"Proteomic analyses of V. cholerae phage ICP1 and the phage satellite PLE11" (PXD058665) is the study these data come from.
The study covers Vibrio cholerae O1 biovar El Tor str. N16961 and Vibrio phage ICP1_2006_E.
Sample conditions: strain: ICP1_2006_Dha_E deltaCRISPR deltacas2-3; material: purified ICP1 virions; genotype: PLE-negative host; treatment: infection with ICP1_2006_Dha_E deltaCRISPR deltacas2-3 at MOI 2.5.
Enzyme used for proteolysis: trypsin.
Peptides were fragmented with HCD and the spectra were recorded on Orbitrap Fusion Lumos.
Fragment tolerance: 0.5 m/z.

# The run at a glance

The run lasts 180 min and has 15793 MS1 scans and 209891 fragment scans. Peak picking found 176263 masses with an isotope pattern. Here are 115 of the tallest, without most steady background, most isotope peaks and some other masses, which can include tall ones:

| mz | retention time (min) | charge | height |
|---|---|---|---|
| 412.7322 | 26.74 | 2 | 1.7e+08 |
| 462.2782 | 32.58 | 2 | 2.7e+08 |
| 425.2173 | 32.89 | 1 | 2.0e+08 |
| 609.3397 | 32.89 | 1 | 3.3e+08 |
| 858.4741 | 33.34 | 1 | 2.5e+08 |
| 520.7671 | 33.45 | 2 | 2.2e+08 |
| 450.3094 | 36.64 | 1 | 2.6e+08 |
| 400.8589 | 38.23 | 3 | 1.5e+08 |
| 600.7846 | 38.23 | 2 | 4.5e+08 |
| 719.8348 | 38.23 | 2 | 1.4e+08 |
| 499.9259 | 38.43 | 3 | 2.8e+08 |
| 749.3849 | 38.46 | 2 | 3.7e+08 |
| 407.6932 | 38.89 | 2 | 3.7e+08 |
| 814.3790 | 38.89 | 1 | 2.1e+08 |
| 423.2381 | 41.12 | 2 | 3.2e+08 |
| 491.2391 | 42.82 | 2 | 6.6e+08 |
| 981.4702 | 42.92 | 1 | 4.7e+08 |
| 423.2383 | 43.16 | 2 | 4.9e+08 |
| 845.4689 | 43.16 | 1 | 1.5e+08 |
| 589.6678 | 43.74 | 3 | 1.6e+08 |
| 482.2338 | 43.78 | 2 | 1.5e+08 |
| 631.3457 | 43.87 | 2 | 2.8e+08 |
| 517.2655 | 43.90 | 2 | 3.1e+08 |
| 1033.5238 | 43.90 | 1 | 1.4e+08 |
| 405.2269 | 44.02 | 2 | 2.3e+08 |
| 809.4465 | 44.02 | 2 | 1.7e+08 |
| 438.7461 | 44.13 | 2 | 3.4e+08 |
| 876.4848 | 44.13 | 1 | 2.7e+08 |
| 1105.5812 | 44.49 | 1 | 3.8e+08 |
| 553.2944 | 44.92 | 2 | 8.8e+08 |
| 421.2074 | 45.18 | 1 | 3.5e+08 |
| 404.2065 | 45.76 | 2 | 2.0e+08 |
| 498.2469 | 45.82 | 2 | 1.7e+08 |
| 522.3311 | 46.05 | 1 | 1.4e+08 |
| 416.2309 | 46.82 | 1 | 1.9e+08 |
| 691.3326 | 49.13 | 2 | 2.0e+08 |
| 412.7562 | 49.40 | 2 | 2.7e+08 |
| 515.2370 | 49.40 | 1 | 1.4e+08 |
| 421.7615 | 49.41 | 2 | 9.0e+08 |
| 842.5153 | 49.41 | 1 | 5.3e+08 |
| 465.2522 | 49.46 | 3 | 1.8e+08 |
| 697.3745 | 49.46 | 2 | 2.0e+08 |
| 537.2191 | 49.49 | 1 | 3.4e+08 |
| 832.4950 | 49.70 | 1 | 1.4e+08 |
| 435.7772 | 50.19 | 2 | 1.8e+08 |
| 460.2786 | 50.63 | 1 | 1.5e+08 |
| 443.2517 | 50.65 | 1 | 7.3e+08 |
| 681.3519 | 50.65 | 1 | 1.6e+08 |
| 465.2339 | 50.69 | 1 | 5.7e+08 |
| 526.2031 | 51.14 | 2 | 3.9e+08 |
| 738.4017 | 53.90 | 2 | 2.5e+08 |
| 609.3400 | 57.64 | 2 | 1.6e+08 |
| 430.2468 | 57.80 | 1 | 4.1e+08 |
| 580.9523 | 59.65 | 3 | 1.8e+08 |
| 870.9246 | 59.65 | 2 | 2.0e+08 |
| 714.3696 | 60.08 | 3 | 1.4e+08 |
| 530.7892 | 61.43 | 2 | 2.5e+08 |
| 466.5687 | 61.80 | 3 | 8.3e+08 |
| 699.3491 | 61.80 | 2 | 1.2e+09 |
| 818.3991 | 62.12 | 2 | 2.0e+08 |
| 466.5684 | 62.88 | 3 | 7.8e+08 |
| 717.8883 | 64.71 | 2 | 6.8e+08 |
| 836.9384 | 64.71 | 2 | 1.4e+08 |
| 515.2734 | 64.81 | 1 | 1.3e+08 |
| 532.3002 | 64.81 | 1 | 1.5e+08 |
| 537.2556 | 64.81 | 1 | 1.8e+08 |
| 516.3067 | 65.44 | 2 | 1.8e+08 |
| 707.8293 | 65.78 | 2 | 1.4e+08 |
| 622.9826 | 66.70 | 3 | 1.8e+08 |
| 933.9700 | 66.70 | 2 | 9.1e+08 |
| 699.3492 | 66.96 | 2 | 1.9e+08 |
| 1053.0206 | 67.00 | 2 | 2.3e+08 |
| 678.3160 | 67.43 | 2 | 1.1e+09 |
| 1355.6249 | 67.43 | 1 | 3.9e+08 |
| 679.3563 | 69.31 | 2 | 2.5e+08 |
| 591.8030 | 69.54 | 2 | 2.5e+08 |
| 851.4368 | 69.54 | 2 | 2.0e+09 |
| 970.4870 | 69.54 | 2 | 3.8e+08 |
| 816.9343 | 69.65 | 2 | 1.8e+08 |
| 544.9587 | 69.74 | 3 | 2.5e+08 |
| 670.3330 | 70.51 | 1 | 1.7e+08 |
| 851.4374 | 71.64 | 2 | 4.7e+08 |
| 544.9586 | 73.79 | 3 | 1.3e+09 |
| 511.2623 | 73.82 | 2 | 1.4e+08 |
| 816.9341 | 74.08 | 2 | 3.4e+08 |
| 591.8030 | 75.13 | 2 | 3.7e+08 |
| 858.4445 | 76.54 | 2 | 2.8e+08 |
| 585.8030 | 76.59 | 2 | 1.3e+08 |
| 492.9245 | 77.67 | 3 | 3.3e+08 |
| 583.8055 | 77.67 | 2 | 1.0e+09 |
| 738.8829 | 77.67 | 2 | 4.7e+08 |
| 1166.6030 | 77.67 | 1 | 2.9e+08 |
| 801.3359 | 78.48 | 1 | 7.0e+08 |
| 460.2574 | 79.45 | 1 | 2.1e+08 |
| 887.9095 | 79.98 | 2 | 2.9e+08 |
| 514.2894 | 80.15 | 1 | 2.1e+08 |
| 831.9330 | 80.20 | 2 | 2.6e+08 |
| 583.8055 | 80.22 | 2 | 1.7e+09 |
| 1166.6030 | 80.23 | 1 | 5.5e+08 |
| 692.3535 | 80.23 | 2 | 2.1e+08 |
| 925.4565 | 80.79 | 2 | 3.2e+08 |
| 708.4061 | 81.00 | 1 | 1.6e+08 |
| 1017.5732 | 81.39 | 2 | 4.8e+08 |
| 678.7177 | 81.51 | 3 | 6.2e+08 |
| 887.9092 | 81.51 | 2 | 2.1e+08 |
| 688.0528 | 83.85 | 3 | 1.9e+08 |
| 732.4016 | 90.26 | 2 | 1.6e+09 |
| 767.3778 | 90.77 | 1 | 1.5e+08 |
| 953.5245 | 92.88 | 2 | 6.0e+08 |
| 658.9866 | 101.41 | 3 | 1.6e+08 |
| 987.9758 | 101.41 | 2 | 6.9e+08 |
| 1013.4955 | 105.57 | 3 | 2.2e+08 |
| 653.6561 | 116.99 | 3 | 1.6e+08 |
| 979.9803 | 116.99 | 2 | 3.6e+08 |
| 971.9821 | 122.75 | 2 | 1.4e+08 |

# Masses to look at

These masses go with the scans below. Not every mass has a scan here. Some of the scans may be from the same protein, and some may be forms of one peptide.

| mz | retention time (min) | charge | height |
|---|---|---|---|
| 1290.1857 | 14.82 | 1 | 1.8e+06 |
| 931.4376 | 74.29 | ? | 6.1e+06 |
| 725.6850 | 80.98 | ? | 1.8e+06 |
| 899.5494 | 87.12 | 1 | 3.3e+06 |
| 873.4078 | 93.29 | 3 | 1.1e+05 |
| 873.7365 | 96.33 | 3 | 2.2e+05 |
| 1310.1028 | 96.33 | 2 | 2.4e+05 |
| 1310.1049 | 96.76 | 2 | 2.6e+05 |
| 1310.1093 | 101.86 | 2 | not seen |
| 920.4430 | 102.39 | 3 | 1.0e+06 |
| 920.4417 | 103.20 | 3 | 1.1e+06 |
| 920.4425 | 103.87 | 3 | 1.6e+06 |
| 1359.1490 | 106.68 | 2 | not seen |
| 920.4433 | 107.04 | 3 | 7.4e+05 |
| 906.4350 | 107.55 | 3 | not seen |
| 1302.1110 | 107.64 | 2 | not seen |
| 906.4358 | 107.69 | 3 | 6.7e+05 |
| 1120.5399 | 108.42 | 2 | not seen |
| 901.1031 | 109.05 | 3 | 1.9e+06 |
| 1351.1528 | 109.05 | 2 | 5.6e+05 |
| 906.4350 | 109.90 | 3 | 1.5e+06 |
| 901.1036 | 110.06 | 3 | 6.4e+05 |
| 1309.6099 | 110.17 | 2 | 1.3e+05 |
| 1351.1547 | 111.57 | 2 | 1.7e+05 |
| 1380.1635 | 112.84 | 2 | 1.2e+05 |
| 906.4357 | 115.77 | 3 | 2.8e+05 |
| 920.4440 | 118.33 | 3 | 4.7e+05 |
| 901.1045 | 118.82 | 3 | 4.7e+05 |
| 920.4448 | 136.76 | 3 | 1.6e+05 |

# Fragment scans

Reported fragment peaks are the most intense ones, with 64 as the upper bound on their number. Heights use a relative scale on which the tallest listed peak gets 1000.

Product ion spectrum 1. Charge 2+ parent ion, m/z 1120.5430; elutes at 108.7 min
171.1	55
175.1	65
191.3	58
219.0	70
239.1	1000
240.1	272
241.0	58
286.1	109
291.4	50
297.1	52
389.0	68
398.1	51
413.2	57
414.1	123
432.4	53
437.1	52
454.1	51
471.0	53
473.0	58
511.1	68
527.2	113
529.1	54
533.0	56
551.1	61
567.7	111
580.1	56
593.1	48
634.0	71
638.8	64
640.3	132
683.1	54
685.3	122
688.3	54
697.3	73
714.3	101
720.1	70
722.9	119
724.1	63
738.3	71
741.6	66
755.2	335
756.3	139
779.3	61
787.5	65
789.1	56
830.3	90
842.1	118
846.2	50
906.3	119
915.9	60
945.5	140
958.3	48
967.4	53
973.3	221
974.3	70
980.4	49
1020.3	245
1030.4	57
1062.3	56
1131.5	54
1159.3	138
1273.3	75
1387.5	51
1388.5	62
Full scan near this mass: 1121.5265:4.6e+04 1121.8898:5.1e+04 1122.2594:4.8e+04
Likeliest peptide: RQEIIDSMGENNGFTSMVVL, probability 99%
Protein: Putative major head protein (ORF122, F1D1E5, Vibrio phage ICP1)
Peak identities:
* 755.2 = b6
* 973.3 = b8
* 945.5 = a8
* 756.3 = b6 13C
* 1159.3 = b10
* 640.3 = b5
* 414.1 = b3
* 685.3 = b12-H2O++
* 722.9 = b13++
* 842.1 = b7
* 527.2 = b4
* 1273.3 = b11
* 738.3 = b6-NH3
* 974.3 = b8 13C
* 1030.4 = b9
* 1131.5 = a10
* 967.4 = y9
* 1387.5 = b12

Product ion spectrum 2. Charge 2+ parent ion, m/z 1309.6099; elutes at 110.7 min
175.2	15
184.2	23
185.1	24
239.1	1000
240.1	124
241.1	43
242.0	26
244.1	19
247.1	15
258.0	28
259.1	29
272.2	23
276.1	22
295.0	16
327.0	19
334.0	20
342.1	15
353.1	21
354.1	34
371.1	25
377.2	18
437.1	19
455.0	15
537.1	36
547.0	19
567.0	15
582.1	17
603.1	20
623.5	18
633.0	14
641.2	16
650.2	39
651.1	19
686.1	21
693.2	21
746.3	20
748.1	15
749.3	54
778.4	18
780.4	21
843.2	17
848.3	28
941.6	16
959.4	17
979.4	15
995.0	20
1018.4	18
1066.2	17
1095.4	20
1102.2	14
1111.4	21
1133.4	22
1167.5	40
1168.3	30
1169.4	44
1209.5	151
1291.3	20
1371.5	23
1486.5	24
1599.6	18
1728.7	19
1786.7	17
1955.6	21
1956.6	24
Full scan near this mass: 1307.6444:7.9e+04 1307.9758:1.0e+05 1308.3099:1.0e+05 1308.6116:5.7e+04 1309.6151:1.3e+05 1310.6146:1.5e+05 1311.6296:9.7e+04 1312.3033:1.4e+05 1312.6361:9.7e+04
Likeliest peptide: QEIIDSM[+15.9949]GENNGFTSMVVLC[+57.0215]TTR, probability 99%
Protein: Putative major head protein (ORF122, F1D1E5, Vibrio phage ICP1)
Peak identities:
* 749.3 = y6
* 1167.5 = y10
* 650.2 = y5
* 537.1 = y4
* 354.1 = b3-NH3
* 1168.3 = y10 13C
* 259.1 = y2-NH3
* 848.3 = y7
* 371.1 = b3
* 1371.5 = y12
* 276.1 = y2
* 1133.4 = b10
* 353.1 = b3-H2O
* 651.1 = y5 13C
* 979.4 = y8

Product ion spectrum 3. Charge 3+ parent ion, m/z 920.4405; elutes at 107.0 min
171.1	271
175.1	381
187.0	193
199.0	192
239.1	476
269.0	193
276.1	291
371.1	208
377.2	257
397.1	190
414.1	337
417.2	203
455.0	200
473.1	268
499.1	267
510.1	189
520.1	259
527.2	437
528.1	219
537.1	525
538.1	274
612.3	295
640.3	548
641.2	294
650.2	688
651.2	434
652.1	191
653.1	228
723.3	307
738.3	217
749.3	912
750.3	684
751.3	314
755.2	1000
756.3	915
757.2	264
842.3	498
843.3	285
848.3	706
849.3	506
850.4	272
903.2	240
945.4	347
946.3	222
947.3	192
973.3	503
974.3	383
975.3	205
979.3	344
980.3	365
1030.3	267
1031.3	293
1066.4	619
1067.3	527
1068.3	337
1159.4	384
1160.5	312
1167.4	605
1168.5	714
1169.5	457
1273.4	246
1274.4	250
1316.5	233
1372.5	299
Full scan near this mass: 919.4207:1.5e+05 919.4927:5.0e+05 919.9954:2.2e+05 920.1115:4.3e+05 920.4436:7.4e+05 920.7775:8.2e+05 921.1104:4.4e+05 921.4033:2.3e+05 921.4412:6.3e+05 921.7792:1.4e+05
Relative to scan 1, this peptide measures about 519.23 Da heavier. Shared peaks include scan 1's b5, b6, b7, b8, b9, b10, b11 and b13++.
Likeliest peptide: RQEIIDSMGENN[+0.9840]GFTSMVVLC[+57.0215]TTR, probability 65%; RQEIIDSMGEN[+0.9840]NGFTSMVVLC[+57.0215]TTR, probability 20%
Localization is not certain.
Protein: Putative major head protein (ORF122, F1D1E5, Vibrio phage ICP1)
Peak identities for the first candidate:
* 755.2 = b6
* 749.3 = y6
* 848.3 = y7
* 650.2 = y5
* 1066.4 = y9
* 1167.4 = y10
* 640.3 = b5
* 1067.3 = y9 13C
* 537.1 = y4
* 973.3 = b8
* 842.3 = b7
* 527.2 = b4
* 1159.4 = b10
* 974.3 = b8 13C
* 175.1 = y1
* 979.3 = y8
* 414.1 = b3
* 1160.5 = b10 13C
* 723.3 = b13++
* 612.3 = a5
* 641.2 = b5 13C
* 276.1 = y2
* 843.3 = b7 13C
* 1030.3 = b9
* 499.1 = a4
* 520.1 = y4-NH3
* 377.2 = y3
* 1273.4 = b11
* 738.3 = b6-NH3
* 269.0 = y4++
* 397.1 = b3-NH3
* 510.1 = b4-NH3

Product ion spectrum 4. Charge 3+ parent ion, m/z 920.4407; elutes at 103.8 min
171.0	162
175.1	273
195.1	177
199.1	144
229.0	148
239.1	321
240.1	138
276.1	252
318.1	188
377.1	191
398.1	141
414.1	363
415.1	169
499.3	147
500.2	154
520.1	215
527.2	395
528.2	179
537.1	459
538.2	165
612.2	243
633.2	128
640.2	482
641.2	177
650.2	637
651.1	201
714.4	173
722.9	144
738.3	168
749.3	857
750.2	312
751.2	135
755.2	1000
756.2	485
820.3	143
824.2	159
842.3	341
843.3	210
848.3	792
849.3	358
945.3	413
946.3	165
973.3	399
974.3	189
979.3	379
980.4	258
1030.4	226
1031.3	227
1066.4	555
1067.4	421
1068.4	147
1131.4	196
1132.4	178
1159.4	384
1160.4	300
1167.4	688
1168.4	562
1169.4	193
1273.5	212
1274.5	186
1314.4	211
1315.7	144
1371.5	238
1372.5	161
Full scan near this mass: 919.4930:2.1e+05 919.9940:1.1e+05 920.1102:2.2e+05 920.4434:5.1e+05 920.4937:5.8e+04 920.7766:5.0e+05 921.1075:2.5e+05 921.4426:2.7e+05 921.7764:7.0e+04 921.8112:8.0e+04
Likeliest peptide: RQEIIDSMGENN[+0.9840]GFTSMVVLC[+57.0215]TTR, probability 40%; RQEIIDSMGENNGFTSMVVLC[+57.0215]TTR with an M+1 precursor, probability 15%; RQEIIDSMGEN[+0.9840]NGFTSMVVLC[+57.0215]TTR, probability 10%
Protein: Putative major head protein (ORF122, F1D1E5, Vibrio phage ICP1), if the peptide is right
Peak identities for the first candidate:
* 755.2 = b6
* 749.3 = y6
* 848.3 = y7
* 1167.4 = y10
* 650.2 = y5
* 1168.4 = y10 13C
* 1066.4 = y9
* 756.2 = b6 13C
* 640.2 = b5
* 537.1 = y4
* 1067.4 = y9 13C
* 945.3 = a8
* 973.3 = b8
* 527.2 = b4
* 1159.4 = b10
* 979.3 = y8
* 414.1 = b3
* 849.3 = y7 13C
* 842.3 = b7
* 750.2 = y6 13C
* 1160.4 = b10 13C
* 175.1 = y1
* 980.4 = y8 13C
* 276.1 = y2
* 612.2 = a5
* 1371.5 = y12 or b12-NH3
* 1030.4 = b9
* 520.1 = y4-NH3
* 1273.5 = b11
* 1314.4 = y11
* 843.3 = b7 13C
* 651.1 = y5 13C
* 1131.4 = a10
* 377.1 = y3
* 974.3 = b8 13C
* 1274.5 = b11 13C
* 528.2 = b4 13C
* 641.2 = b5 13C
* 714.4 = b13-H2O++
* 738.3 = b6-NH3
* 538.2 = y4 13C
* 824.2 = b7-H2O
* 633.2 = y5-NH3

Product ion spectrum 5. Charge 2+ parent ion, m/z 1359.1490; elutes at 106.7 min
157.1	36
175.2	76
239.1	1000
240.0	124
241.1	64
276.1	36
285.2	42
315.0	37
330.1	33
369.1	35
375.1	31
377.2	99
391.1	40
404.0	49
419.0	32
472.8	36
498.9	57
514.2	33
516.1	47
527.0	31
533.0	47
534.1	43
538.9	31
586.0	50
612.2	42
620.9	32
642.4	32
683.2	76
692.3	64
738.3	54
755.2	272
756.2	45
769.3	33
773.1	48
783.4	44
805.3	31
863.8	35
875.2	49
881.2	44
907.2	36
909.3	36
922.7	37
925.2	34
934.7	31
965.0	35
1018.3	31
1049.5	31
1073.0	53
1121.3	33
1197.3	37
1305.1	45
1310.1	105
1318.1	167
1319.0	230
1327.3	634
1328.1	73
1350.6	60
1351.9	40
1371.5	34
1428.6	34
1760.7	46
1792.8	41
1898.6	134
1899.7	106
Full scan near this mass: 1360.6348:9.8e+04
Likeliest peptide: RQEIIDSM[+15.9949]GENNGFTSMVVLCTTR, probability 80%; RQEIIDSMGENNGFTSM[+15.9949]VVLCTTR, probability 5%
Localization is not certain.
Protein: Putative major head protein (ORF122, F1D1E5, Vibrio phage ICP1)
Peak identities for the first candidate:
* 755.2 = b6
* 377.2 = y3
* 175.2 = y1
* 692.3 = y6
* 738.3 = b6-NH3
* 756.2 = b6 13C
* 285.2 = b2
* 922.7 = y8
* 157.1 = y1-H2O
* 276.1 = y2
* 1428.6 = y13

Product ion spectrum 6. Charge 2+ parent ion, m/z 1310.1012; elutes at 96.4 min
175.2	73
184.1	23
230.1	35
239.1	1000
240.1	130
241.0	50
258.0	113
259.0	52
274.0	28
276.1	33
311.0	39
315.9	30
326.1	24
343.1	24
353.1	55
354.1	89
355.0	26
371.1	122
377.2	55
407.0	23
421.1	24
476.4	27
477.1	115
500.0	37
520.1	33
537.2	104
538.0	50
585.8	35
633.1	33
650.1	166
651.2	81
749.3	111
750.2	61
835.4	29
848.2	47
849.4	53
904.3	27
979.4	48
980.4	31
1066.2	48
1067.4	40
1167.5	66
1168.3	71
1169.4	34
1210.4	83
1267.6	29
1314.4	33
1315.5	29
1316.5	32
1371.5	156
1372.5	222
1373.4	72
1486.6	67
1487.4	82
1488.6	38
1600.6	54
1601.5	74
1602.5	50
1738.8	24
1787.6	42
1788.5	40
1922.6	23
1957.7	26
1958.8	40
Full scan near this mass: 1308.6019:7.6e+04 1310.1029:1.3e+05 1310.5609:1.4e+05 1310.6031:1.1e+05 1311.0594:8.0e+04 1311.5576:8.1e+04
Relative to scan 2, this peptide measures about 0.98 Da heavier. Recurring here: that scan's y2, y4, y5, y6, y7, y8, y10 and y12.
Likeliest peptide: QEIIDSM[+15.9949]GENN[+0.9840]GFTSMVVLC[+57.0215]TTR, probability 95%
Protein: Putative major head protein (ORF122, F1D1E5, Vibrio phage ICP1)
Peak identities:
* 650.1 = y5
* 1371.5 = y12
* 371.1 = b3
* 258.0 = b2
* 749.3 = y6
* 537.2 = y4
* 354.1 = b3-NH3
* 651.2 = y5 13C
* 175.2 = y1
* 1486.6 = y13
* 1167.5 = y10
* 750.2 = y6 13C
* 377.2 = y3
* 353.1 = b3-H2O
* 1600.6 = y14
* 538.0 = y4 13C
* 979.4 = y8
* 848.2 = y7
* 230.1 = a2
* 276.1 = y2
* 520.1 = y4-NH3
* 980.4 = y8 13C
* 355.0 = b3-NH3 13C
* 343.1 = a3

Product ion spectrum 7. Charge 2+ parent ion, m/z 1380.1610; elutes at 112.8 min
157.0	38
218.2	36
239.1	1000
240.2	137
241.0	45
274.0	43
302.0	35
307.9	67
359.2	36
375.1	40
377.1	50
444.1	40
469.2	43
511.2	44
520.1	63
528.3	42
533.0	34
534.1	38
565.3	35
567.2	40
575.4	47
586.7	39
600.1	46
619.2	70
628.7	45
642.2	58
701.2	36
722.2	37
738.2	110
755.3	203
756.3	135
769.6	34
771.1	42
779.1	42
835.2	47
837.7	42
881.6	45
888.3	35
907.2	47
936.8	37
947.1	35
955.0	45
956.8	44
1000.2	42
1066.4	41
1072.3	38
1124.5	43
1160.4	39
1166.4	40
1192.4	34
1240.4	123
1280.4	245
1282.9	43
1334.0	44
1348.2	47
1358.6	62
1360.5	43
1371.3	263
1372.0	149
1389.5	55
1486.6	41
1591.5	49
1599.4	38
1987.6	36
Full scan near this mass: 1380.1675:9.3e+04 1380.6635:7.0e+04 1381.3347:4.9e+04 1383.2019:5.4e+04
Likeliest peptide: RQEIIDSMGENNGFTSMVVLC[+57.0215]TTR with an M+1 precursor, probability 40%; RQ[+0.9840]EIIDSMGENNGFTSMVVLC[+57.0215]TTR, probability 20%; RQEIIDSMGENN[+0.9840]GFTSMVVLC[+57.0215]TTR, probability 5%
Protein: Putative major head protein (ORF122, F1D1E5, Vibrio phage ICP1), if the peptide is right
Peak identities for the first candidate:
* 755.3 = b6
* 738.2 = b6-NH3
* 520.1 = y4-NH3
* 377.1 = y3
* 1591.5 = b14
* 1066.4 = y9
* 157.0 = y1-H2O
* 359.2 = y3-H2O

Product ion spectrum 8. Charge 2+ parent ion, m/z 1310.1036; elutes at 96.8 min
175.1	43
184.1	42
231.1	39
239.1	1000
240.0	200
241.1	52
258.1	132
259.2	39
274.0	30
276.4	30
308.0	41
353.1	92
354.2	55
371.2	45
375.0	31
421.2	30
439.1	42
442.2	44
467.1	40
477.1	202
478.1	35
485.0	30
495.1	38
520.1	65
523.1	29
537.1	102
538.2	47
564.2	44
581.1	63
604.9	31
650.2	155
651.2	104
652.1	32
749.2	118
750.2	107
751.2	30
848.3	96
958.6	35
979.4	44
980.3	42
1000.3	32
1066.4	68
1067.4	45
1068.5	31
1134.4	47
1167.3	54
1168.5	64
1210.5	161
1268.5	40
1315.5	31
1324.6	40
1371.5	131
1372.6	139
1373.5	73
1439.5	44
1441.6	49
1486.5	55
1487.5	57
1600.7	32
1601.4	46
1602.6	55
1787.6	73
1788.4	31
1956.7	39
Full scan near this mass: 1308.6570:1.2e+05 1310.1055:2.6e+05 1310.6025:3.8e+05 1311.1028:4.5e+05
Same precursor as scan 6 and at about the same time. Shared peaks include scan 6's y5, y6, y7, y8, y10, y12, y13 and y14.
Likeliest peptide: QEIIDSM[+15.9949]GENN[+0.9840]GFTSMVVLC[+57.0215]TTR, probability 80%; QEIIDSM[+15.9949]GEN[+0.9840]NGFTSMVVLC[+57.0215]TTR, probability 5%
Localization is not certain.
Protein: Putative major head protein (ORF122, F1D1E5, Vibrio phage ICP1)
Peak identities for the first candidate:
* 650.2 = y5
* 1372.6 = y12 13C
* 258.1 = b2
* 1371.5 = y12
* 749.2 = y6
* 537.1 = y4
* 848.3 = y7
* 353.1 = b3-H2O
* 1066.4 = y9
* 520.1 = y4-NH3
* 581.1 = b5-H2O
* 1487.5 = y13 13C
* 1486.5 = y13
* 1167.3 = y10
* 538.2 = y4 13C
* 371.2 = b3
* 1067.4 = y9 13C
* 979.4 = y8
* 175.1 = y1
* 467.1 = b4-NH3
* 1600.7 = y14

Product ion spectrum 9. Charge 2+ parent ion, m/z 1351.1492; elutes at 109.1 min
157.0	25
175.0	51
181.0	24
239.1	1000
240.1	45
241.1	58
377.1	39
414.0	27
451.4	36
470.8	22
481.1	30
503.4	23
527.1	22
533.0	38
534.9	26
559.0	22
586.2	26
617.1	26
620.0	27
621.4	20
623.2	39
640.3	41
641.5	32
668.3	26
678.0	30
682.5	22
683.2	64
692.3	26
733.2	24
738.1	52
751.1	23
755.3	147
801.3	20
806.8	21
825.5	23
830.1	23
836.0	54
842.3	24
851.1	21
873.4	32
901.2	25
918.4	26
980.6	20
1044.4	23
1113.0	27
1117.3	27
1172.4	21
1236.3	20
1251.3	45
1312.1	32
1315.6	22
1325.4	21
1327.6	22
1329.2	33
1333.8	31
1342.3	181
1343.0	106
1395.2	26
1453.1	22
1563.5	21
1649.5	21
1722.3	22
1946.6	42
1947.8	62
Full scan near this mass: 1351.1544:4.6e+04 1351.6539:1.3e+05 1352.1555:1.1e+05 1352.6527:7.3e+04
Relative to scan 1, this peptide measures about 461.21 Da heavier. Recurring here: scan 1's b3, b4, b5, b6 and b7.
Likeliest peptide: RQEIIDSMGENNGFTSMVVLCTTR, probability 90%
Protein: Putative major head protein (ORF122, F1D1E5, Vibrio phage ICP1)
Peak identities:
* 1342.3 = p-H2O++
* 755.3 = b6
* 1343.0 = p-NH3++
* 175.0 = y1
* 640.3 = b5
* 623.2 = b5-NH3
* 377.1 = y3
* 414.0 = b3
* 692.3 = y6
* 157.0 = y1-H2O
* 842.3 = b7
* 825.5 = b7-NH3
* 527.1 = b4

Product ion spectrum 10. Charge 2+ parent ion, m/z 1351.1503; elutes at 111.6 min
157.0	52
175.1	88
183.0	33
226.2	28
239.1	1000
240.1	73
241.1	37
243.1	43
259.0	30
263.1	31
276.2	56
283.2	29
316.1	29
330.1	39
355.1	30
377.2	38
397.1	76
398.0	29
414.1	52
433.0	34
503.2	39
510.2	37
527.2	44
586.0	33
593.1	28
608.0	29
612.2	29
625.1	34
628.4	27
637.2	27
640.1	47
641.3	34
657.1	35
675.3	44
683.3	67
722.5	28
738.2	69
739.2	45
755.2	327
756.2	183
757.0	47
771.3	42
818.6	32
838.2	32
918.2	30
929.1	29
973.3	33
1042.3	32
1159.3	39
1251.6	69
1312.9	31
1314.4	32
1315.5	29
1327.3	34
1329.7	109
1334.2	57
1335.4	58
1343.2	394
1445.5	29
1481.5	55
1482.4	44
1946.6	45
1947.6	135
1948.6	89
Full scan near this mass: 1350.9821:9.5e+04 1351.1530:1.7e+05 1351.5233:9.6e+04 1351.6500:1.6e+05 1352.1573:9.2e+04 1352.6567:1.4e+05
Same precursor as scan 9, but 2 min later. The peaks in common include that scan's b3, b4, b5, b6, y1 and y3.
Likeliest peptide: RQEIIDSMGENNGFTSMVVLCTTR, probability 99%
Protein: Putative major head protein (ORF122, F1D1E5, Vibrio phage ICP1)
Peak identities:
* 755.2 = b6
* 756.2 = b6 13C
* 175.1 = y1
* 397.1 = b3-NH3
* 738.2 = b6-NH3
* 276.2 = y2
* 414.1 = b3
* 157.0 = y1-H2O
* 640.1 = b5
* 675.3 = y6-NH3
* 527.2 = b4
* 1159.3 = b10
* 377.2 = y3
* 510.2 = b4-NH3
* 973.3 = b8
* 1314.4 = y12
* 259.0 = y2-NH3
* 1315.5 = y12 13C
* 612.2 = a5
* 593.1 = y5

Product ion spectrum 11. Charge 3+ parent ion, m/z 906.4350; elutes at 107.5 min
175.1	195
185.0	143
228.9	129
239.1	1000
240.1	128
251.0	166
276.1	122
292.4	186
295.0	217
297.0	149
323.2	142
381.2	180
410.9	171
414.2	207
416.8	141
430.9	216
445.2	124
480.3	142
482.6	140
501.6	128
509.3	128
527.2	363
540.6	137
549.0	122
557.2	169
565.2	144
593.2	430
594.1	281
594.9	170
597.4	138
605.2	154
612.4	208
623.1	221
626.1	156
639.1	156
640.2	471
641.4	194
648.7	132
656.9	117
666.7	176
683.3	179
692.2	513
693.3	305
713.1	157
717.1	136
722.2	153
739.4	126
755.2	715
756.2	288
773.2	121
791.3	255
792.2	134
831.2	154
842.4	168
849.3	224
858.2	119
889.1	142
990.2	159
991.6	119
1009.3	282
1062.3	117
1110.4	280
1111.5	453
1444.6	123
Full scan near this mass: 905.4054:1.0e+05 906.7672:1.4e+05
Compared with scan 10, this peptide measures about 16.00 Da heavier. The peaks in common include scan 10's b4, b5, b6, y1, y2 and y5.
Likeliest peptide: RQEIIDSM[+15.9949]GENNGFTSMVVLCTTR, probability 98%
Protein: Putative major head protein (ORF122, F1D1E5, Vibrio phage ICP1)
Peak identities:
* 755.2 = b6
* 692.2 = y6
* 640.2 = b5
* 593.2 = y5
* 527.2 = b4
* 693.3 = y6 13C
* 756.2 = b6 13C
* 1009.3 = y9
* 1110.4 = y10
* 791.3 = y7
* 175.1 = y1
* 842.4 = b7
* 297.0 = y5++
* 792.2 = y7 13C
* 648.7 = y12-H2O++
* 276.1 = y2

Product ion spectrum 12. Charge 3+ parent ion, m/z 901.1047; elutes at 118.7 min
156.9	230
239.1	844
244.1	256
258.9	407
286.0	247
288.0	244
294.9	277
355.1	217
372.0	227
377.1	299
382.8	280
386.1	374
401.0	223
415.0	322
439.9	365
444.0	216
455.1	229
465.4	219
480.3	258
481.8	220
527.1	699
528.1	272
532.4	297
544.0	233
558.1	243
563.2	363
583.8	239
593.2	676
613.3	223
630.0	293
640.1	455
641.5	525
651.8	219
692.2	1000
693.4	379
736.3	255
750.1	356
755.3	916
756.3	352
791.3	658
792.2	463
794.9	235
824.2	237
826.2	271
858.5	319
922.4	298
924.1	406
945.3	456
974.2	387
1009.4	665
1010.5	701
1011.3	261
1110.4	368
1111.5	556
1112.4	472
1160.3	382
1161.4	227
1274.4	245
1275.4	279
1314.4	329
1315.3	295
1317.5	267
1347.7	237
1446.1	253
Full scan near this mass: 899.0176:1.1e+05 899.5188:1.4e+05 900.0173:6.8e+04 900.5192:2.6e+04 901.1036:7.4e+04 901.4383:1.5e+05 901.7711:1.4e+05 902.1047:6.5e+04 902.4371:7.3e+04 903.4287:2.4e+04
The same neutral mass as scan 10, in a different charge state, but 7 min later. Shared peaks include that scan's b4, b6, y3, y5 and y12.
Likeliest peptide: RQEIIDSMGENNGFTSMVVLCTTR, probability 99%
Protein: Putative major head protein (ORF122, F1D1E5, Vibrio phage ICP1)
Peak identities:
* 692.2 = y6
* 755.3 = b6
* 527.1 = b4
* 593.2 = y5
* 1009.4 = y9
* 791.3 = y7
* 1111.5 = b20++
* 974.2 = y18++
* 693.4 = y6 13C
* 386.1 = a3
* 1110.4 = y10
* 756.3 = b6 13C
* 1314.4 = y12
* 377.1 = y3
* 922.4 = y8
* 1315.3 = y12 13C
* 528.1 = b4 13C
* 824.2 = b7-H2O
* 156.9 = y1-H2O

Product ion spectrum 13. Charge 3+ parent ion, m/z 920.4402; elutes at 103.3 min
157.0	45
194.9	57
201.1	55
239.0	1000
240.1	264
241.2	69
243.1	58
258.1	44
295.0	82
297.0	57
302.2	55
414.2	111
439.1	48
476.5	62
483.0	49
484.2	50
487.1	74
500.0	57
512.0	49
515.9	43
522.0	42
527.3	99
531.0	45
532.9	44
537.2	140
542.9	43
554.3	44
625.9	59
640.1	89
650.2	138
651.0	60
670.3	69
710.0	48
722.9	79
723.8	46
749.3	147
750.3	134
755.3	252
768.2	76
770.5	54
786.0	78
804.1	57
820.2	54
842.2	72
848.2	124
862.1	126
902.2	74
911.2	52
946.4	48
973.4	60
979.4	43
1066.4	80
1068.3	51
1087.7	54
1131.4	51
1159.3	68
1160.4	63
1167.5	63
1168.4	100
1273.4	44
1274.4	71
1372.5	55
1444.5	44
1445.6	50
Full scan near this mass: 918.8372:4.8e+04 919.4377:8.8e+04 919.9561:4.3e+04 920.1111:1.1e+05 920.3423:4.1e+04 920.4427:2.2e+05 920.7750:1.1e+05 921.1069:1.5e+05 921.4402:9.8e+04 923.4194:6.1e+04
Compared with scan 10, this peptide measures about 58.01 Da heavier. Shared peaks include scan 10's b3, b4, b5, b6, b8 and b10.
Likeliest peptide: RQEIIDSMGENN[+0.9840]GFTSMVVLC[+57.0215]TTR, probability 70%; RQEIIDSMGEN[+0.9840]NGFTSMVVLC[+57.0215]TTR, probability 15%
Localization is not certain.
Protein: Putative major head protein (ORF122, F1D1E5, Vibrio phage ICP1)
Peak identities for the first candidate:
* 755.3 = b6
* 749.3 = y6
* 537.2 = y4
* 650.2 = y5
* 848.2 = y7
* 414.2 = b3
* 527.3 = b4
* 640.1 = b5
* 1066.4 = y9
* 487.1 = b8++
* 842.2 = b7
* 1159.3 = b10
* 1167.5 = y10
* 1160.4 = b10 13C
* 973.4 = b8
* 651.0 = y5 13C
* 1445.6 = b13
* 157.0 = y1-H2O
* 1273.4 = b11
* 979.4 = y8

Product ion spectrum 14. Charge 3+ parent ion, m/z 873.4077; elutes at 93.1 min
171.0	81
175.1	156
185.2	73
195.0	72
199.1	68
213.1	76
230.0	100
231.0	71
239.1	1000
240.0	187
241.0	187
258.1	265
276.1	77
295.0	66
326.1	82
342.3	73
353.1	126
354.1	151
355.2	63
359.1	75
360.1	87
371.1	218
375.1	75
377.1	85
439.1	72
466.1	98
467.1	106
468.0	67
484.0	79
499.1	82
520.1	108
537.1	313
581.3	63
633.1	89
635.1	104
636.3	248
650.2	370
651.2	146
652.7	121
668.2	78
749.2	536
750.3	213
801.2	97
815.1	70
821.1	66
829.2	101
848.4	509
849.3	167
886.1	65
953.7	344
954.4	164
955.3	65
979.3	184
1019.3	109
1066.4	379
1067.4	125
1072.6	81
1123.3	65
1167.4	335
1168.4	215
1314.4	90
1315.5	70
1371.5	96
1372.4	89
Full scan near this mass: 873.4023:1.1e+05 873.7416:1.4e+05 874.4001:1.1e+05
Same neutral mass as scan 2, at another charge, but 18 min earlier. Shared peaks include that scan's y2, y4, y5, y6, y7, y8, y10 and y12.
Likeliest peptide: QEIIDSM[+15.9949]GENNGFTSMVVLC[+57.0215]TTR, probability 99%
Protein: Putative major head protein (ORF122, F1D1E5, Vibrio phage ICP1)
Peak identities:
* 749.2 = y6
* 848.4 = y7
* 1066.4 = y9
* 650.2 = y5
* 1167.4 = y10
* 537.1 = y4
* 258.1 = b2 or y2-H2O
* 371.1 = b3
* 1168.4 = y10 13C
* 750.3 = y6 13C
* 241.0 = b2-NH3
* 979.3 = y8
* 849.3 = y7 13C
* 175.1 = y1
* 354.1 = b3-NH3
* 651.2 = y5 13C
* 353.1 = b3-H2O
* 1067.4 = y9 13C
* 652.7 = b12++
* 1019.3 = b9
* 520.1 = y4-NH3
* 467.1 = b4-NH3
* 230.0 = a2
* 466.1 = b4-H2O
* 1371.5 = y12
* 1314.4 = y11
* 1372.4 = y12 13C
* 633.1 = y5-NH3
* 360.1 = y3-NH3
* 377.1 = y3
* 326.1 = y5++
* 484.0 = b4
* 668.2 = b6-H2O
* 276.1 = y2
* 359.1 = y3-H2O
* 375.1 = y6++
* 1315.5 = y11 13C
* 581.3 = b5-H2O

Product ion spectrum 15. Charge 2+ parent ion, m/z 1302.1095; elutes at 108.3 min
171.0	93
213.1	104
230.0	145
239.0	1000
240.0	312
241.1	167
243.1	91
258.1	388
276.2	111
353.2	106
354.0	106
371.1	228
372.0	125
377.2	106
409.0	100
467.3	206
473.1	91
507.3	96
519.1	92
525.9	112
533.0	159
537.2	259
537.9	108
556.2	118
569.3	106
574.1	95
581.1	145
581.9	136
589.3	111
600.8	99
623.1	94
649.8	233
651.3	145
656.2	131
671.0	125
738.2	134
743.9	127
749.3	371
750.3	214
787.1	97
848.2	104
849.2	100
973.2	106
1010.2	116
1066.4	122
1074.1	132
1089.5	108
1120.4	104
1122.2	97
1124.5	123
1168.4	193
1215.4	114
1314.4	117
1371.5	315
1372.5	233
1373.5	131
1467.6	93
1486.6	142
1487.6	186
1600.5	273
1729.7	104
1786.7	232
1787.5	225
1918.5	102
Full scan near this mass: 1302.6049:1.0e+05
Compared with scan 6, the neutral mass is about 15.98 Da lighter. Shared peaks include that scan's y2, y3, y4, y6, y7, y12, y13 and y14.
Likeliest peptide: QEIIDSMGENN[+0.9840]GFTSMVVLC[+57.0215]TTR, probability 80%
Protein: Putative major head protein (ORF122, F1D1E5, Vibrio phage ICP1), if the peptide is right
Peak identities:
* 258.1 = b2
* 749.3 = y6
* 1371.5 = y12
* 1600.5 = y14
* 537.2 = y4
* 1372.5 = y12 13C
* 1786.7 = y16
* 371.1 = b3
* 1787.5 = y16 13C
* 750.3 = y6 13C
* 467.3 = b4-NH3
* 230.0 = a2
* 581.1 = b5-H2O
* 1486.6 = y13
* 743.9 = y13++
* 1066.4 = y9
* 1314.4 = y11
* 1215.4 = b11-NH3
* 276.2 = y2
* 1089.5 = a10
* 354.0 = b3-NH3
* 353.2 = b3-H2O
* 377.2 = y3
* 848.2 = y7
* 1729.7 = y15
* 519.1 = y4-H2O

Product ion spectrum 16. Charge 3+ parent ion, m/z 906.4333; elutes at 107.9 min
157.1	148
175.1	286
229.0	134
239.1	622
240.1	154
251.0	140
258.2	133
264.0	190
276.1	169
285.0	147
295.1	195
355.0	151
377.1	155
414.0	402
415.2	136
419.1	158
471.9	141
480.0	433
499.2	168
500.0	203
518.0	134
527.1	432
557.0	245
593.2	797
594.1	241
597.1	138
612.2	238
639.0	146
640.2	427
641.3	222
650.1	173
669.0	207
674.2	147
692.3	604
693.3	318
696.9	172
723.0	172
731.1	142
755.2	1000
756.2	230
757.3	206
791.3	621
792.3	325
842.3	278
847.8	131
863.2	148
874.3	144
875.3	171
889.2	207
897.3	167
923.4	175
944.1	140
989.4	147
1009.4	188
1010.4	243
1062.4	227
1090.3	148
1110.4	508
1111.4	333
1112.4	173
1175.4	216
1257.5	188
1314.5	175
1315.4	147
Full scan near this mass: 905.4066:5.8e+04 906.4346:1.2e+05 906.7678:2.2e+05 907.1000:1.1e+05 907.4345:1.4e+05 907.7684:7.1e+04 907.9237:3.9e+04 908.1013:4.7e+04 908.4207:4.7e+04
Same precursor as scan 11 and at about the same time. The peaks in common include that scan's b7, y1, y2, y5, y6, y7, y9 and y10.
Likeliest peptide: RQEIIDSM[+15.9949]GENNGFTSMVVLCTTR, probability 99%
Protein: Putative major head protein (ORF122, F1D1E5, Vibrio phage ICP1)
Peak identities:
* 755.2 = b6
* 593.2 = y5
* 791.3 = y7
* 692.3 = y6
* 1110.4 = y10
* 480.0 = y4
* 527.1 = b4
* 640.2 = b5
* 414.0 = b3
* 1111.4 = y10 13C
* 792.3 = y7 13C
* 693.3 = y6 13C
* 175.1 = y1
* 842.3 = b7
* 594.1 = y5 13C
* 612.2 = a5
* 756.2 = b6 13C
* 641.3 = b5 13C
* 1175.4 = b10
* 889.2 = b16-H2O++
* 264.0 = b4++
* 1009.4 = y9
* 1257.5 = y11
* 1314.5 = y12
* 276.1 = y2
* 499.2 = a4
* 377.1 = y3
* 1315.4 = y12 13C
* 989.4 = b8
* 285.0 = b2
* 674.2 = y6-H2O
* 415.2 = b3 13C

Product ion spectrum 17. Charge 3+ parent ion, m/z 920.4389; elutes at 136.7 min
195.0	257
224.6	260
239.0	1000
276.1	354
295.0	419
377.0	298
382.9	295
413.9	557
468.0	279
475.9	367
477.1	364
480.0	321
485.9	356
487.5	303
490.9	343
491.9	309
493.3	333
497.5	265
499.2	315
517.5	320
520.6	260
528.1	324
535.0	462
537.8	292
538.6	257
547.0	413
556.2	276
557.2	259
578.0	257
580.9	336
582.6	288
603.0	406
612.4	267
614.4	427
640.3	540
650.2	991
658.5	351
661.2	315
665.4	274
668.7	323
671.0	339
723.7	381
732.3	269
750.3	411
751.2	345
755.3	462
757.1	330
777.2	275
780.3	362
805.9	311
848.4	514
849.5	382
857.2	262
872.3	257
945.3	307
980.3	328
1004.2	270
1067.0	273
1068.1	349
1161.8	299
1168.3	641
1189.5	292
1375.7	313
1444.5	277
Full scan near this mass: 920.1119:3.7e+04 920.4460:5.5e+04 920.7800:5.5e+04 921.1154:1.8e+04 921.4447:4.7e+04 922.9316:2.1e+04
Likeliest peptide: RQEIIDSMGENN[+0.9840]GFTSMVVLC[+57.0215]TTR, probability 20%; RQEIIDSMGEN[+0.9840]NGFTSMVVLC[+57.0215]TTR, probability 5%
Localization is not certain.
Protein: Putative major head protein (ORF122, F1D1E5, Vibrio phage ICP1), if the peptide is right
Peak identities for the first candidate:
* 650.2 = y5
* 640.3 = b5
* 848.4 = y7
* 755.3 = b6
* 723.7 = b13++
* 276.1 = y2
* 377.0 = y3
* 732.3 = y6-NH3

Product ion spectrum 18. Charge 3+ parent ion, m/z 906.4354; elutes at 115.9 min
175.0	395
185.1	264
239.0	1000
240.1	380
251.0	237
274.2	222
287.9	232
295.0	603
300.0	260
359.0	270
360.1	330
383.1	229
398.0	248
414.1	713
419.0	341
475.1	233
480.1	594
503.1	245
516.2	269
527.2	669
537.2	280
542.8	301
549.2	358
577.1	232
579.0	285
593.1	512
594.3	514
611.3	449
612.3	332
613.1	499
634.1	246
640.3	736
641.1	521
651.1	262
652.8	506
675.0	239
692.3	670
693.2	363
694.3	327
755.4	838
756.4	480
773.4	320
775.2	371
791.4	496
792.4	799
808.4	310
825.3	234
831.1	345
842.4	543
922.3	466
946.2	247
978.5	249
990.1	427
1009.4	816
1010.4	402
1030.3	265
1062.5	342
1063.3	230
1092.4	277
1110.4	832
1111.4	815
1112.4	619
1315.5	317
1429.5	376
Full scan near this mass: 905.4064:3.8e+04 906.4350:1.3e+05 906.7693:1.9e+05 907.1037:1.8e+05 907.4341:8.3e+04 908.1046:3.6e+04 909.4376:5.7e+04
Same precursor as scan 11, but 8 min later. The peaks in common include scan 11's b6, b7, y1, y5, y6, y7, y9 and y10.
Likeliest peptide: RQEIIDSM[+15.9949]GENNGFTSMVVLCTTR, probability 90%; RQEIIDSMGENNGFTSM[+15.9949]VVLCTTR, probability 5%
Localization is not certain.
Protein: Putative major head protein (ORF122, F1D1E5, Vibrio phage ICP1)
Peak identities for the first candidate:
* 755.4 = b6
* 1110.4 = y10
* 1009.4 = y9
* 640.3 = b5
* 414.1 = b3
* 692.3 = y6
* 527.2 = b4
* 480.1 = y4
* 842.4 = b7
* 593.1 = y5
* 791.4 = y7
* 756.4 = b6 13C
* 922.3 = y8
* 1010.4 = y9 13C
* 175.0 = y1
* 693.2 = y6 13C
* 1092.4 = y10-H2O
* 359.0 = y3-H2O
* 825.3 = b7-NH3

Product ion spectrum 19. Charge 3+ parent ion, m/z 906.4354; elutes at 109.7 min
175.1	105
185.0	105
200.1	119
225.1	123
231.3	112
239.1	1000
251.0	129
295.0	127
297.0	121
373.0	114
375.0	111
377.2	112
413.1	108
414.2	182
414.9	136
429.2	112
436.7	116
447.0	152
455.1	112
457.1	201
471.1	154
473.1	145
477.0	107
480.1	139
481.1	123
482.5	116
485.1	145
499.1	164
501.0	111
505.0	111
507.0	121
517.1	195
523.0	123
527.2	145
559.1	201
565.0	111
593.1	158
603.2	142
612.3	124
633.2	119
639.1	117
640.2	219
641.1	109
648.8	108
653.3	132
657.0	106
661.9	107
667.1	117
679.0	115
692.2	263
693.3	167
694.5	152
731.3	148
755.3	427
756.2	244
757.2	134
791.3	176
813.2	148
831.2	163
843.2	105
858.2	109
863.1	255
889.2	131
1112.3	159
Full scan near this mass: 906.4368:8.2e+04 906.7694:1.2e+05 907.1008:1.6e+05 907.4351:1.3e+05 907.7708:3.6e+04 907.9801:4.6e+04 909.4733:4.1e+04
The same precursor as scan 18, but 6 min earlier. A modification may sit on another residue here, which would move the fragments between the two sites. Recurring here: that scan's b4, b5, b6, y1, y4, y5, y6 and y7.
Likeliest peptide: RQEIIDSMGENNGFTSM[+15.9949]VVLCTTR, probability 60%; RQEIIDSM[+15.9949]GENNGFTSMVVLCTTR, probability 30%
Localization is not certain.
Protein: Putative major head protein (ORF122, F1D1E5, Vibrio phage ICP1)
Peak identities for the first candidate:
* 755.3 = b6
* 692.2 = y6
* 756.2 = b6 13C
* 640.2 = b5
* 414.2 = b3
* 791.3 = y7
* 593.1 = y5
* 527.2 = b4
* 480.1 = y4
* 377.2 = y3
* 641.1 = b5 13C
* 175.1 = y1

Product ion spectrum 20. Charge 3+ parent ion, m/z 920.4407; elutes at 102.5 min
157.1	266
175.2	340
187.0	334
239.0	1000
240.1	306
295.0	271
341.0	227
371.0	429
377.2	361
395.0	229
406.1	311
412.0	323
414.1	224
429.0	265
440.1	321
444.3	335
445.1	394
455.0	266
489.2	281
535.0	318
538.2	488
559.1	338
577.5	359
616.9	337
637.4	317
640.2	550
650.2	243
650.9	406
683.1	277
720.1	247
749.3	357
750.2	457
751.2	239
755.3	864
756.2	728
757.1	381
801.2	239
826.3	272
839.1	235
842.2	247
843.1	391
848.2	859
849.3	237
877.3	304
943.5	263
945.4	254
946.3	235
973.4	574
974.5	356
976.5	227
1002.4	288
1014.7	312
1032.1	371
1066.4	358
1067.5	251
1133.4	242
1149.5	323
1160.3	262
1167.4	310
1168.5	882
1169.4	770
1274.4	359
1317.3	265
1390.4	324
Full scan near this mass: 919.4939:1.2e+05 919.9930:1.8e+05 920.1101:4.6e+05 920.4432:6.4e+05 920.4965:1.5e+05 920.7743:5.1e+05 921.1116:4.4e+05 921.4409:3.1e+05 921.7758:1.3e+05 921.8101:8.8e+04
Compared with scan 10, the neutral mass is about 58.01 Da heavier. Recurring here: that scan's b3, b5, b6, b8, y1 and y3.
Likeliest peptide: RQEIIDSMGENN[+0.9840]GFTSMVVLC[+57.0215]TTR, probability 55%; RQEIIDSMGEN[+0.9840]NGFTSMVVLC[+57.0215]TTR, probability 25%; RQ[+0.9840]EIIDSMGENNGFTSMVVLC[+57.0215]TTR, probability 5%
Localization is not certain.
Protein: Putative major head protein (ORF122, F1D1E5, Vibrio phage ICP1)
Peak identities for the first candidate:
* 755.3 = b6
* 973.4 = b8
* 640.2 = b5
* 377.2 = y3
* 1066.4 = y9
* 749.3 = y6
* 974.5 = b8 13C
* 175.2 = y1
* 637.4 = b11++
* 1167.4 = y10
* 1002.4 = a9
* 157.1 = y1-H2O
* 945.4 = a8
* 1067.5 = y9 13C
* 842.2 = b7
* 650.2 = y5
* 801.2 = y14++
* 414.1 = b3

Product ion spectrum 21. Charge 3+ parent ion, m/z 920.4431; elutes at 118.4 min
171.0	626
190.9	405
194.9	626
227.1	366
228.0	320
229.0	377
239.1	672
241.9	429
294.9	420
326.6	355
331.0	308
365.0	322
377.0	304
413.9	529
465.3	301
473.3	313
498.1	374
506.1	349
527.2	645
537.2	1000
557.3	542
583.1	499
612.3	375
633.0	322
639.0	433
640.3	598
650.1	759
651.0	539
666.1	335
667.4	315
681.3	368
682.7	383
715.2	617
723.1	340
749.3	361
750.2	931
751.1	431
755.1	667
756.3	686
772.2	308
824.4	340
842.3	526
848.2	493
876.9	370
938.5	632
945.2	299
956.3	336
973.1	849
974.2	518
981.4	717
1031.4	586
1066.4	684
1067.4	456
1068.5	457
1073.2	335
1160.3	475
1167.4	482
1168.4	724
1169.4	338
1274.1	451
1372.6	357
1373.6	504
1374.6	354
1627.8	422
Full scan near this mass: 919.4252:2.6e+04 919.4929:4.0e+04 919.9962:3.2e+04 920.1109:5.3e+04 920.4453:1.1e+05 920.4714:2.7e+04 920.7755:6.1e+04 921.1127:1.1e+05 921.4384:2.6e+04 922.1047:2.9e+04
Likeliest peptide: RQEIIDSMGENNGFTSMVVLC[+57.0215]TTR with an M+1 precursor, probability 45%; RQEIIDSMGENN[+0.9840]GFTSMVVLC[+57.0215]TTR, probability 25%; RQEIIDSMGEN[+0.9840]NGFTSMVVLC[+57.0215]TTR, probability 10%
Protein: Putative major head protein (ORF122, F1D1E5, Vibrio phage ICP1), if the peptide is right
Peak identities for the first candidate:
* 537.2 = y4
* 973.1 = b8
* 650.1 = y5
* 1066.4 = y9
* 755.1 = b6
* 527.2 = b4
* 640.3 = b5
* 413.9 = b3
* 842.3 = b7
* 974.2 = b8 13C
* 848.2 = y7
* 1167.4 = y10
* 1067.4 = y9 13C
* 749.3 = y6
* 723.1 = b13++
* 956.3 = b17++ or b8-NH3
* 377.0 = y3
* 945.2 = a8

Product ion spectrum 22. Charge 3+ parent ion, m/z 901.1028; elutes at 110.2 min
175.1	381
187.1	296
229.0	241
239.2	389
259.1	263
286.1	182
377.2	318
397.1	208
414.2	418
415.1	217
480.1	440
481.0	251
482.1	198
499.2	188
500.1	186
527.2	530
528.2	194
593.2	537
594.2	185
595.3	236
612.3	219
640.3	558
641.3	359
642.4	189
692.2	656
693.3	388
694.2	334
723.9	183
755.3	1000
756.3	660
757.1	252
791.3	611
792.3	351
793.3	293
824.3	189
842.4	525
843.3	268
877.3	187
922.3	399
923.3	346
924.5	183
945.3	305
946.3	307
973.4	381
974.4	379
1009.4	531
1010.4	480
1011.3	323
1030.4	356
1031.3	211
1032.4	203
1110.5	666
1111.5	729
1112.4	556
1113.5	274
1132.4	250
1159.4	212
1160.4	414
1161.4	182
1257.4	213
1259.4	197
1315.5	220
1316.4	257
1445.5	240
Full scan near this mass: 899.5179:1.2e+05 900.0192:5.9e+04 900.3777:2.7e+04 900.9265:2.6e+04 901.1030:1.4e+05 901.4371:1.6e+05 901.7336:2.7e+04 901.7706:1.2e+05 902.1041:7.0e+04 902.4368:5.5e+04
Same neutral mass as scan 10, in a different charge state. The peaks in common include that scan's b4, b5, b6, b8, b10, y1, y3 and y5.
Likeliest peptide: RQEIIDSMGENNGFTSMVVLCTTR, probability 99%
Protein: Putative major head protein (ORF122, F1D1E5, Vibrio phage ICP1)
Peak identities:
* 755.3 = b6
* 1111.5 = b20++
* 1110.5 = y10
* 692.2 = y6
* 791.3 = y7
* 640.3 = b5
* 593.2 = y5
* 1009.4 = y9
* 527.2 = b4
* 842.4 = b7
* 480.1 = y4
* 414.2 = b3
* 922.3 = y8
* 693.3 = y6 13C
* 973.4 = b8
* 175.1 = y1
* 1030.4 = b9
* 792.3 = y7 13C
* 377.2 = y3
* 843.3 = b7 13C
* 259.1 = y2-NH3
* 612.3 = a5
* 1257.4 = y11
* 1159.4 = b10
* 1031.3 = b9 13C
* 397.1 = b3-NH3
* 528.2 = b4 13C
* 824.3 = b7-H2O
* 594.2 = y5 13C

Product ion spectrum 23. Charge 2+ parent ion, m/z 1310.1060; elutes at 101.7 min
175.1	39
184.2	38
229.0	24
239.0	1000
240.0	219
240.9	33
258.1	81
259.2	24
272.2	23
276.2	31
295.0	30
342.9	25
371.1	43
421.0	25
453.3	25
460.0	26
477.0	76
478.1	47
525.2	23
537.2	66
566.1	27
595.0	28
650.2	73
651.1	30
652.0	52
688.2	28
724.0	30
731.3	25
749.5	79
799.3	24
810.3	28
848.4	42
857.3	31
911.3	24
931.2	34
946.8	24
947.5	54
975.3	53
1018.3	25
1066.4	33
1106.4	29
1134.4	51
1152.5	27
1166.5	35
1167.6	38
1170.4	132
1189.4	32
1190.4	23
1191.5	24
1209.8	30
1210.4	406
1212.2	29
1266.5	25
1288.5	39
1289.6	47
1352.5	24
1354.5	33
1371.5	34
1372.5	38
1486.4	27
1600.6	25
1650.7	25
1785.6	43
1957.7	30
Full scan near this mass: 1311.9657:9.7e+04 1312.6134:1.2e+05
Same precursor as scan 6, but 5 min later. Shared peaks include that scan's y1, y2, y4, y5, y6, y7, y10 and y14.
Likeliest peptide: QEIIDSM[+15.9949]GENN[+0.9840]GFTSMVVLC[+57.0215]TTR, probability 65%; QEIIDSM[+15.9949]GEN[+0.9840]NGFTSMVVLC[+57.0215]TTR, probability 20%; QEIIDSM[+15.9949]GENNGFTSMVVLC[+57.0215]TTR with an M+1 precursor, probability 5%
Protein: Putative major head protein (ORF122, F1D1E5, Vibrio phage ICP1)
Peak identities for the first candidate:
* 258.1 = b2
* 749.5 = y6
* 650.2 = y5
* 537.2 = y4
* 371.1 = b3
* 848.4 = y7
* 175.1 = y1
* 1288.5 = b12-NH3
* 1167.6 = y10
* 1066.4 = y9
* 1354.5 = y12-NH3
* 276.2 = y2
* 651.1 = y5 13C
* 1600.6 = y14
* 731.3 = y6-H2O

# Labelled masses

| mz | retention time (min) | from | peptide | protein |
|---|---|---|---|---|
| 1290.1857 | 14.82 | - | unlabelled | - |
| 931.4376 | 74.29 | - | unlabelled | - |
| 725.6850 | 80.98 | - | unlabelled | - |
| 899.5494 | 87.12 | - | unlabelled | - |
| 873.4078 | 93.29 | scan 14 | QEIIDSM[+15.9949]GENNGFTSMVVLC[+57.0215]TTR | ORF122 |
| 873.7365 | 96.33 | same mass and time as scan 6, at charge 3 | QEIIDSM[+15.9949]GENN[+0.9840]GFTSMVVLC[+57.0215]TTR | ORF122 |
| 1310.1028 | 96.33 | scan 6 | QEIIDSM[+15.9949]GENN[+0.9840]GFTSMVVLC[+57.0215]TTR | ORF122 |
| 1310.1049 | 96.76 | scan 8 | QEIIDSM[+15.9949]GENN[+0.9840]GFTSMVVLC[+57.0215]TTR (site uncertain) | ORF122 |
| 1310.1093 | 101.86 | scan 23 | QEIIDSM[+15.9949]GENN[+0.9840]GFTSMVVLC[+57.0215]TTR (modification uncertain) | ORF122 |
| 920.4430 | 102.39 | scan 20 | RQEIIDSMGENN[+0.9840]GFTSMVVLC[+57.0215]TTR (site uncertain) | ORF122 |
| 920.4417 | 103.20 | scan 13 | RQEIIDSMGENN[+0.9840]GFTSMVVLC[+57.0215]TTR (site uncertain) | ORF122 |
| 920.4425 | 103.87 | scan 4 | RQEIIDSMGENN[+0.9840]GFTSMVVLC[+57.0215]TTR (only a guess) | ORF122, if the peptide is right |
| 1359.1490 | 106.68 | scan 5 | RQEIIDSM[+15.9949]GENNGFTSMVVLCTTR (site uncertain) | ORF122 |
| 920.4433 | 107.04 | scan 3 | RQEIIDSMGENN[+0.9840]GFTSMVVLC[+57.0215]TTR (site uncertain) | ORF122 |
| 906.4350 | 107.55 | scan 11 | RQEIIDSM[+15.9949]GENNGFTSMVVLCTTR | ORF122 |
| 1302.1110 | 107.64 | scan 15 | QEIIDSMGENN[+0.9840]GFTSMVVLC[+57.0215]TTR (uncertain) | ORF122, if the peptide is right |
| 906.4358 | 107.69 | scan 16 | RQEIIDSM[+15.9949]GENNGFTSMVVLCTTR | ORF122 |
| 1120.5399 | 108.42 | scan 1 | RQEIIDSMGENNGFTSMVVL | ORF122 |
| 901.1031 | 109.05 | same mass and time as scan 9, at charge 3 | RQEIIDSMGENNGFTSMVVLCTTR | ORF122 |
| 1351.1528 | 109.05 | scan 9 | RQEIIDSMGENNGFTSMVVLCTTR | ORF122 |
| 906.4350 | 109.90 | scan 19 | RQEIIDSMGENNGFTSM[+15.9949]VVLCTTR (site uncertain) | ORF122 |
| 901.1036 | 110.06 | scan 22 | RQEIIDSMGENNGFTSMVVLCTTR | ORF122 |
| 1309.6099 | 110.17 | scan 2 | QEIIDSM[+15.9949]GENNGFTSMVVLC[+57.0215]TTR | ORF122 |
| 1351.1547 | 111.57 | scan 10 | RQEIIDSMGENNGFTSMVVLCTTR | ORF122 |
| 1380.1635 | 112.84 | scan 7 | RQEIIDSMGENNGFTSMVVLC[+57.0215]TTR with an M+1 precursor (only a guess) | ORF122, if the peptide is right |
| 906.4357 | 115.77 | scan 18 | RQEIIDSM[+15.9949]GENNGFTSMVVLCTTR (site uncertain) | ORF122 |
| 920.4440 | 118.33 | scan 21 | RQEIIDSMGENNGFTSMVVLC[+57.0215]TTR with an M+1 precursor (only a guess) | ORF122, if the peptide is right |
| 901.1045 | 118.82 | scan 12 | RQEIIDSMGENNGFTSMVVLCTTR | ORF122 |
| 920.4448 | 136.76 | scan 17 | RQEIIDSMGENN[+0.9840]GFTSMVVLC[+57.0215]TTR (only a guess) | ORF122, if the peptide is right |

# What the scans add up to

- Scans 1, 2, 3, 5, 6, 8, 9, 10, 11, 12, 13, 14, 16, 18, 19, 20, 22 and 23: 3 peptides of Putative major head protein (ORF122, F1D1E5, Vibrio phage ICP1). These scans cover residues 188-211 of its 339 residues. Scans 4, 7, 15, 17 and 21 may belong here too.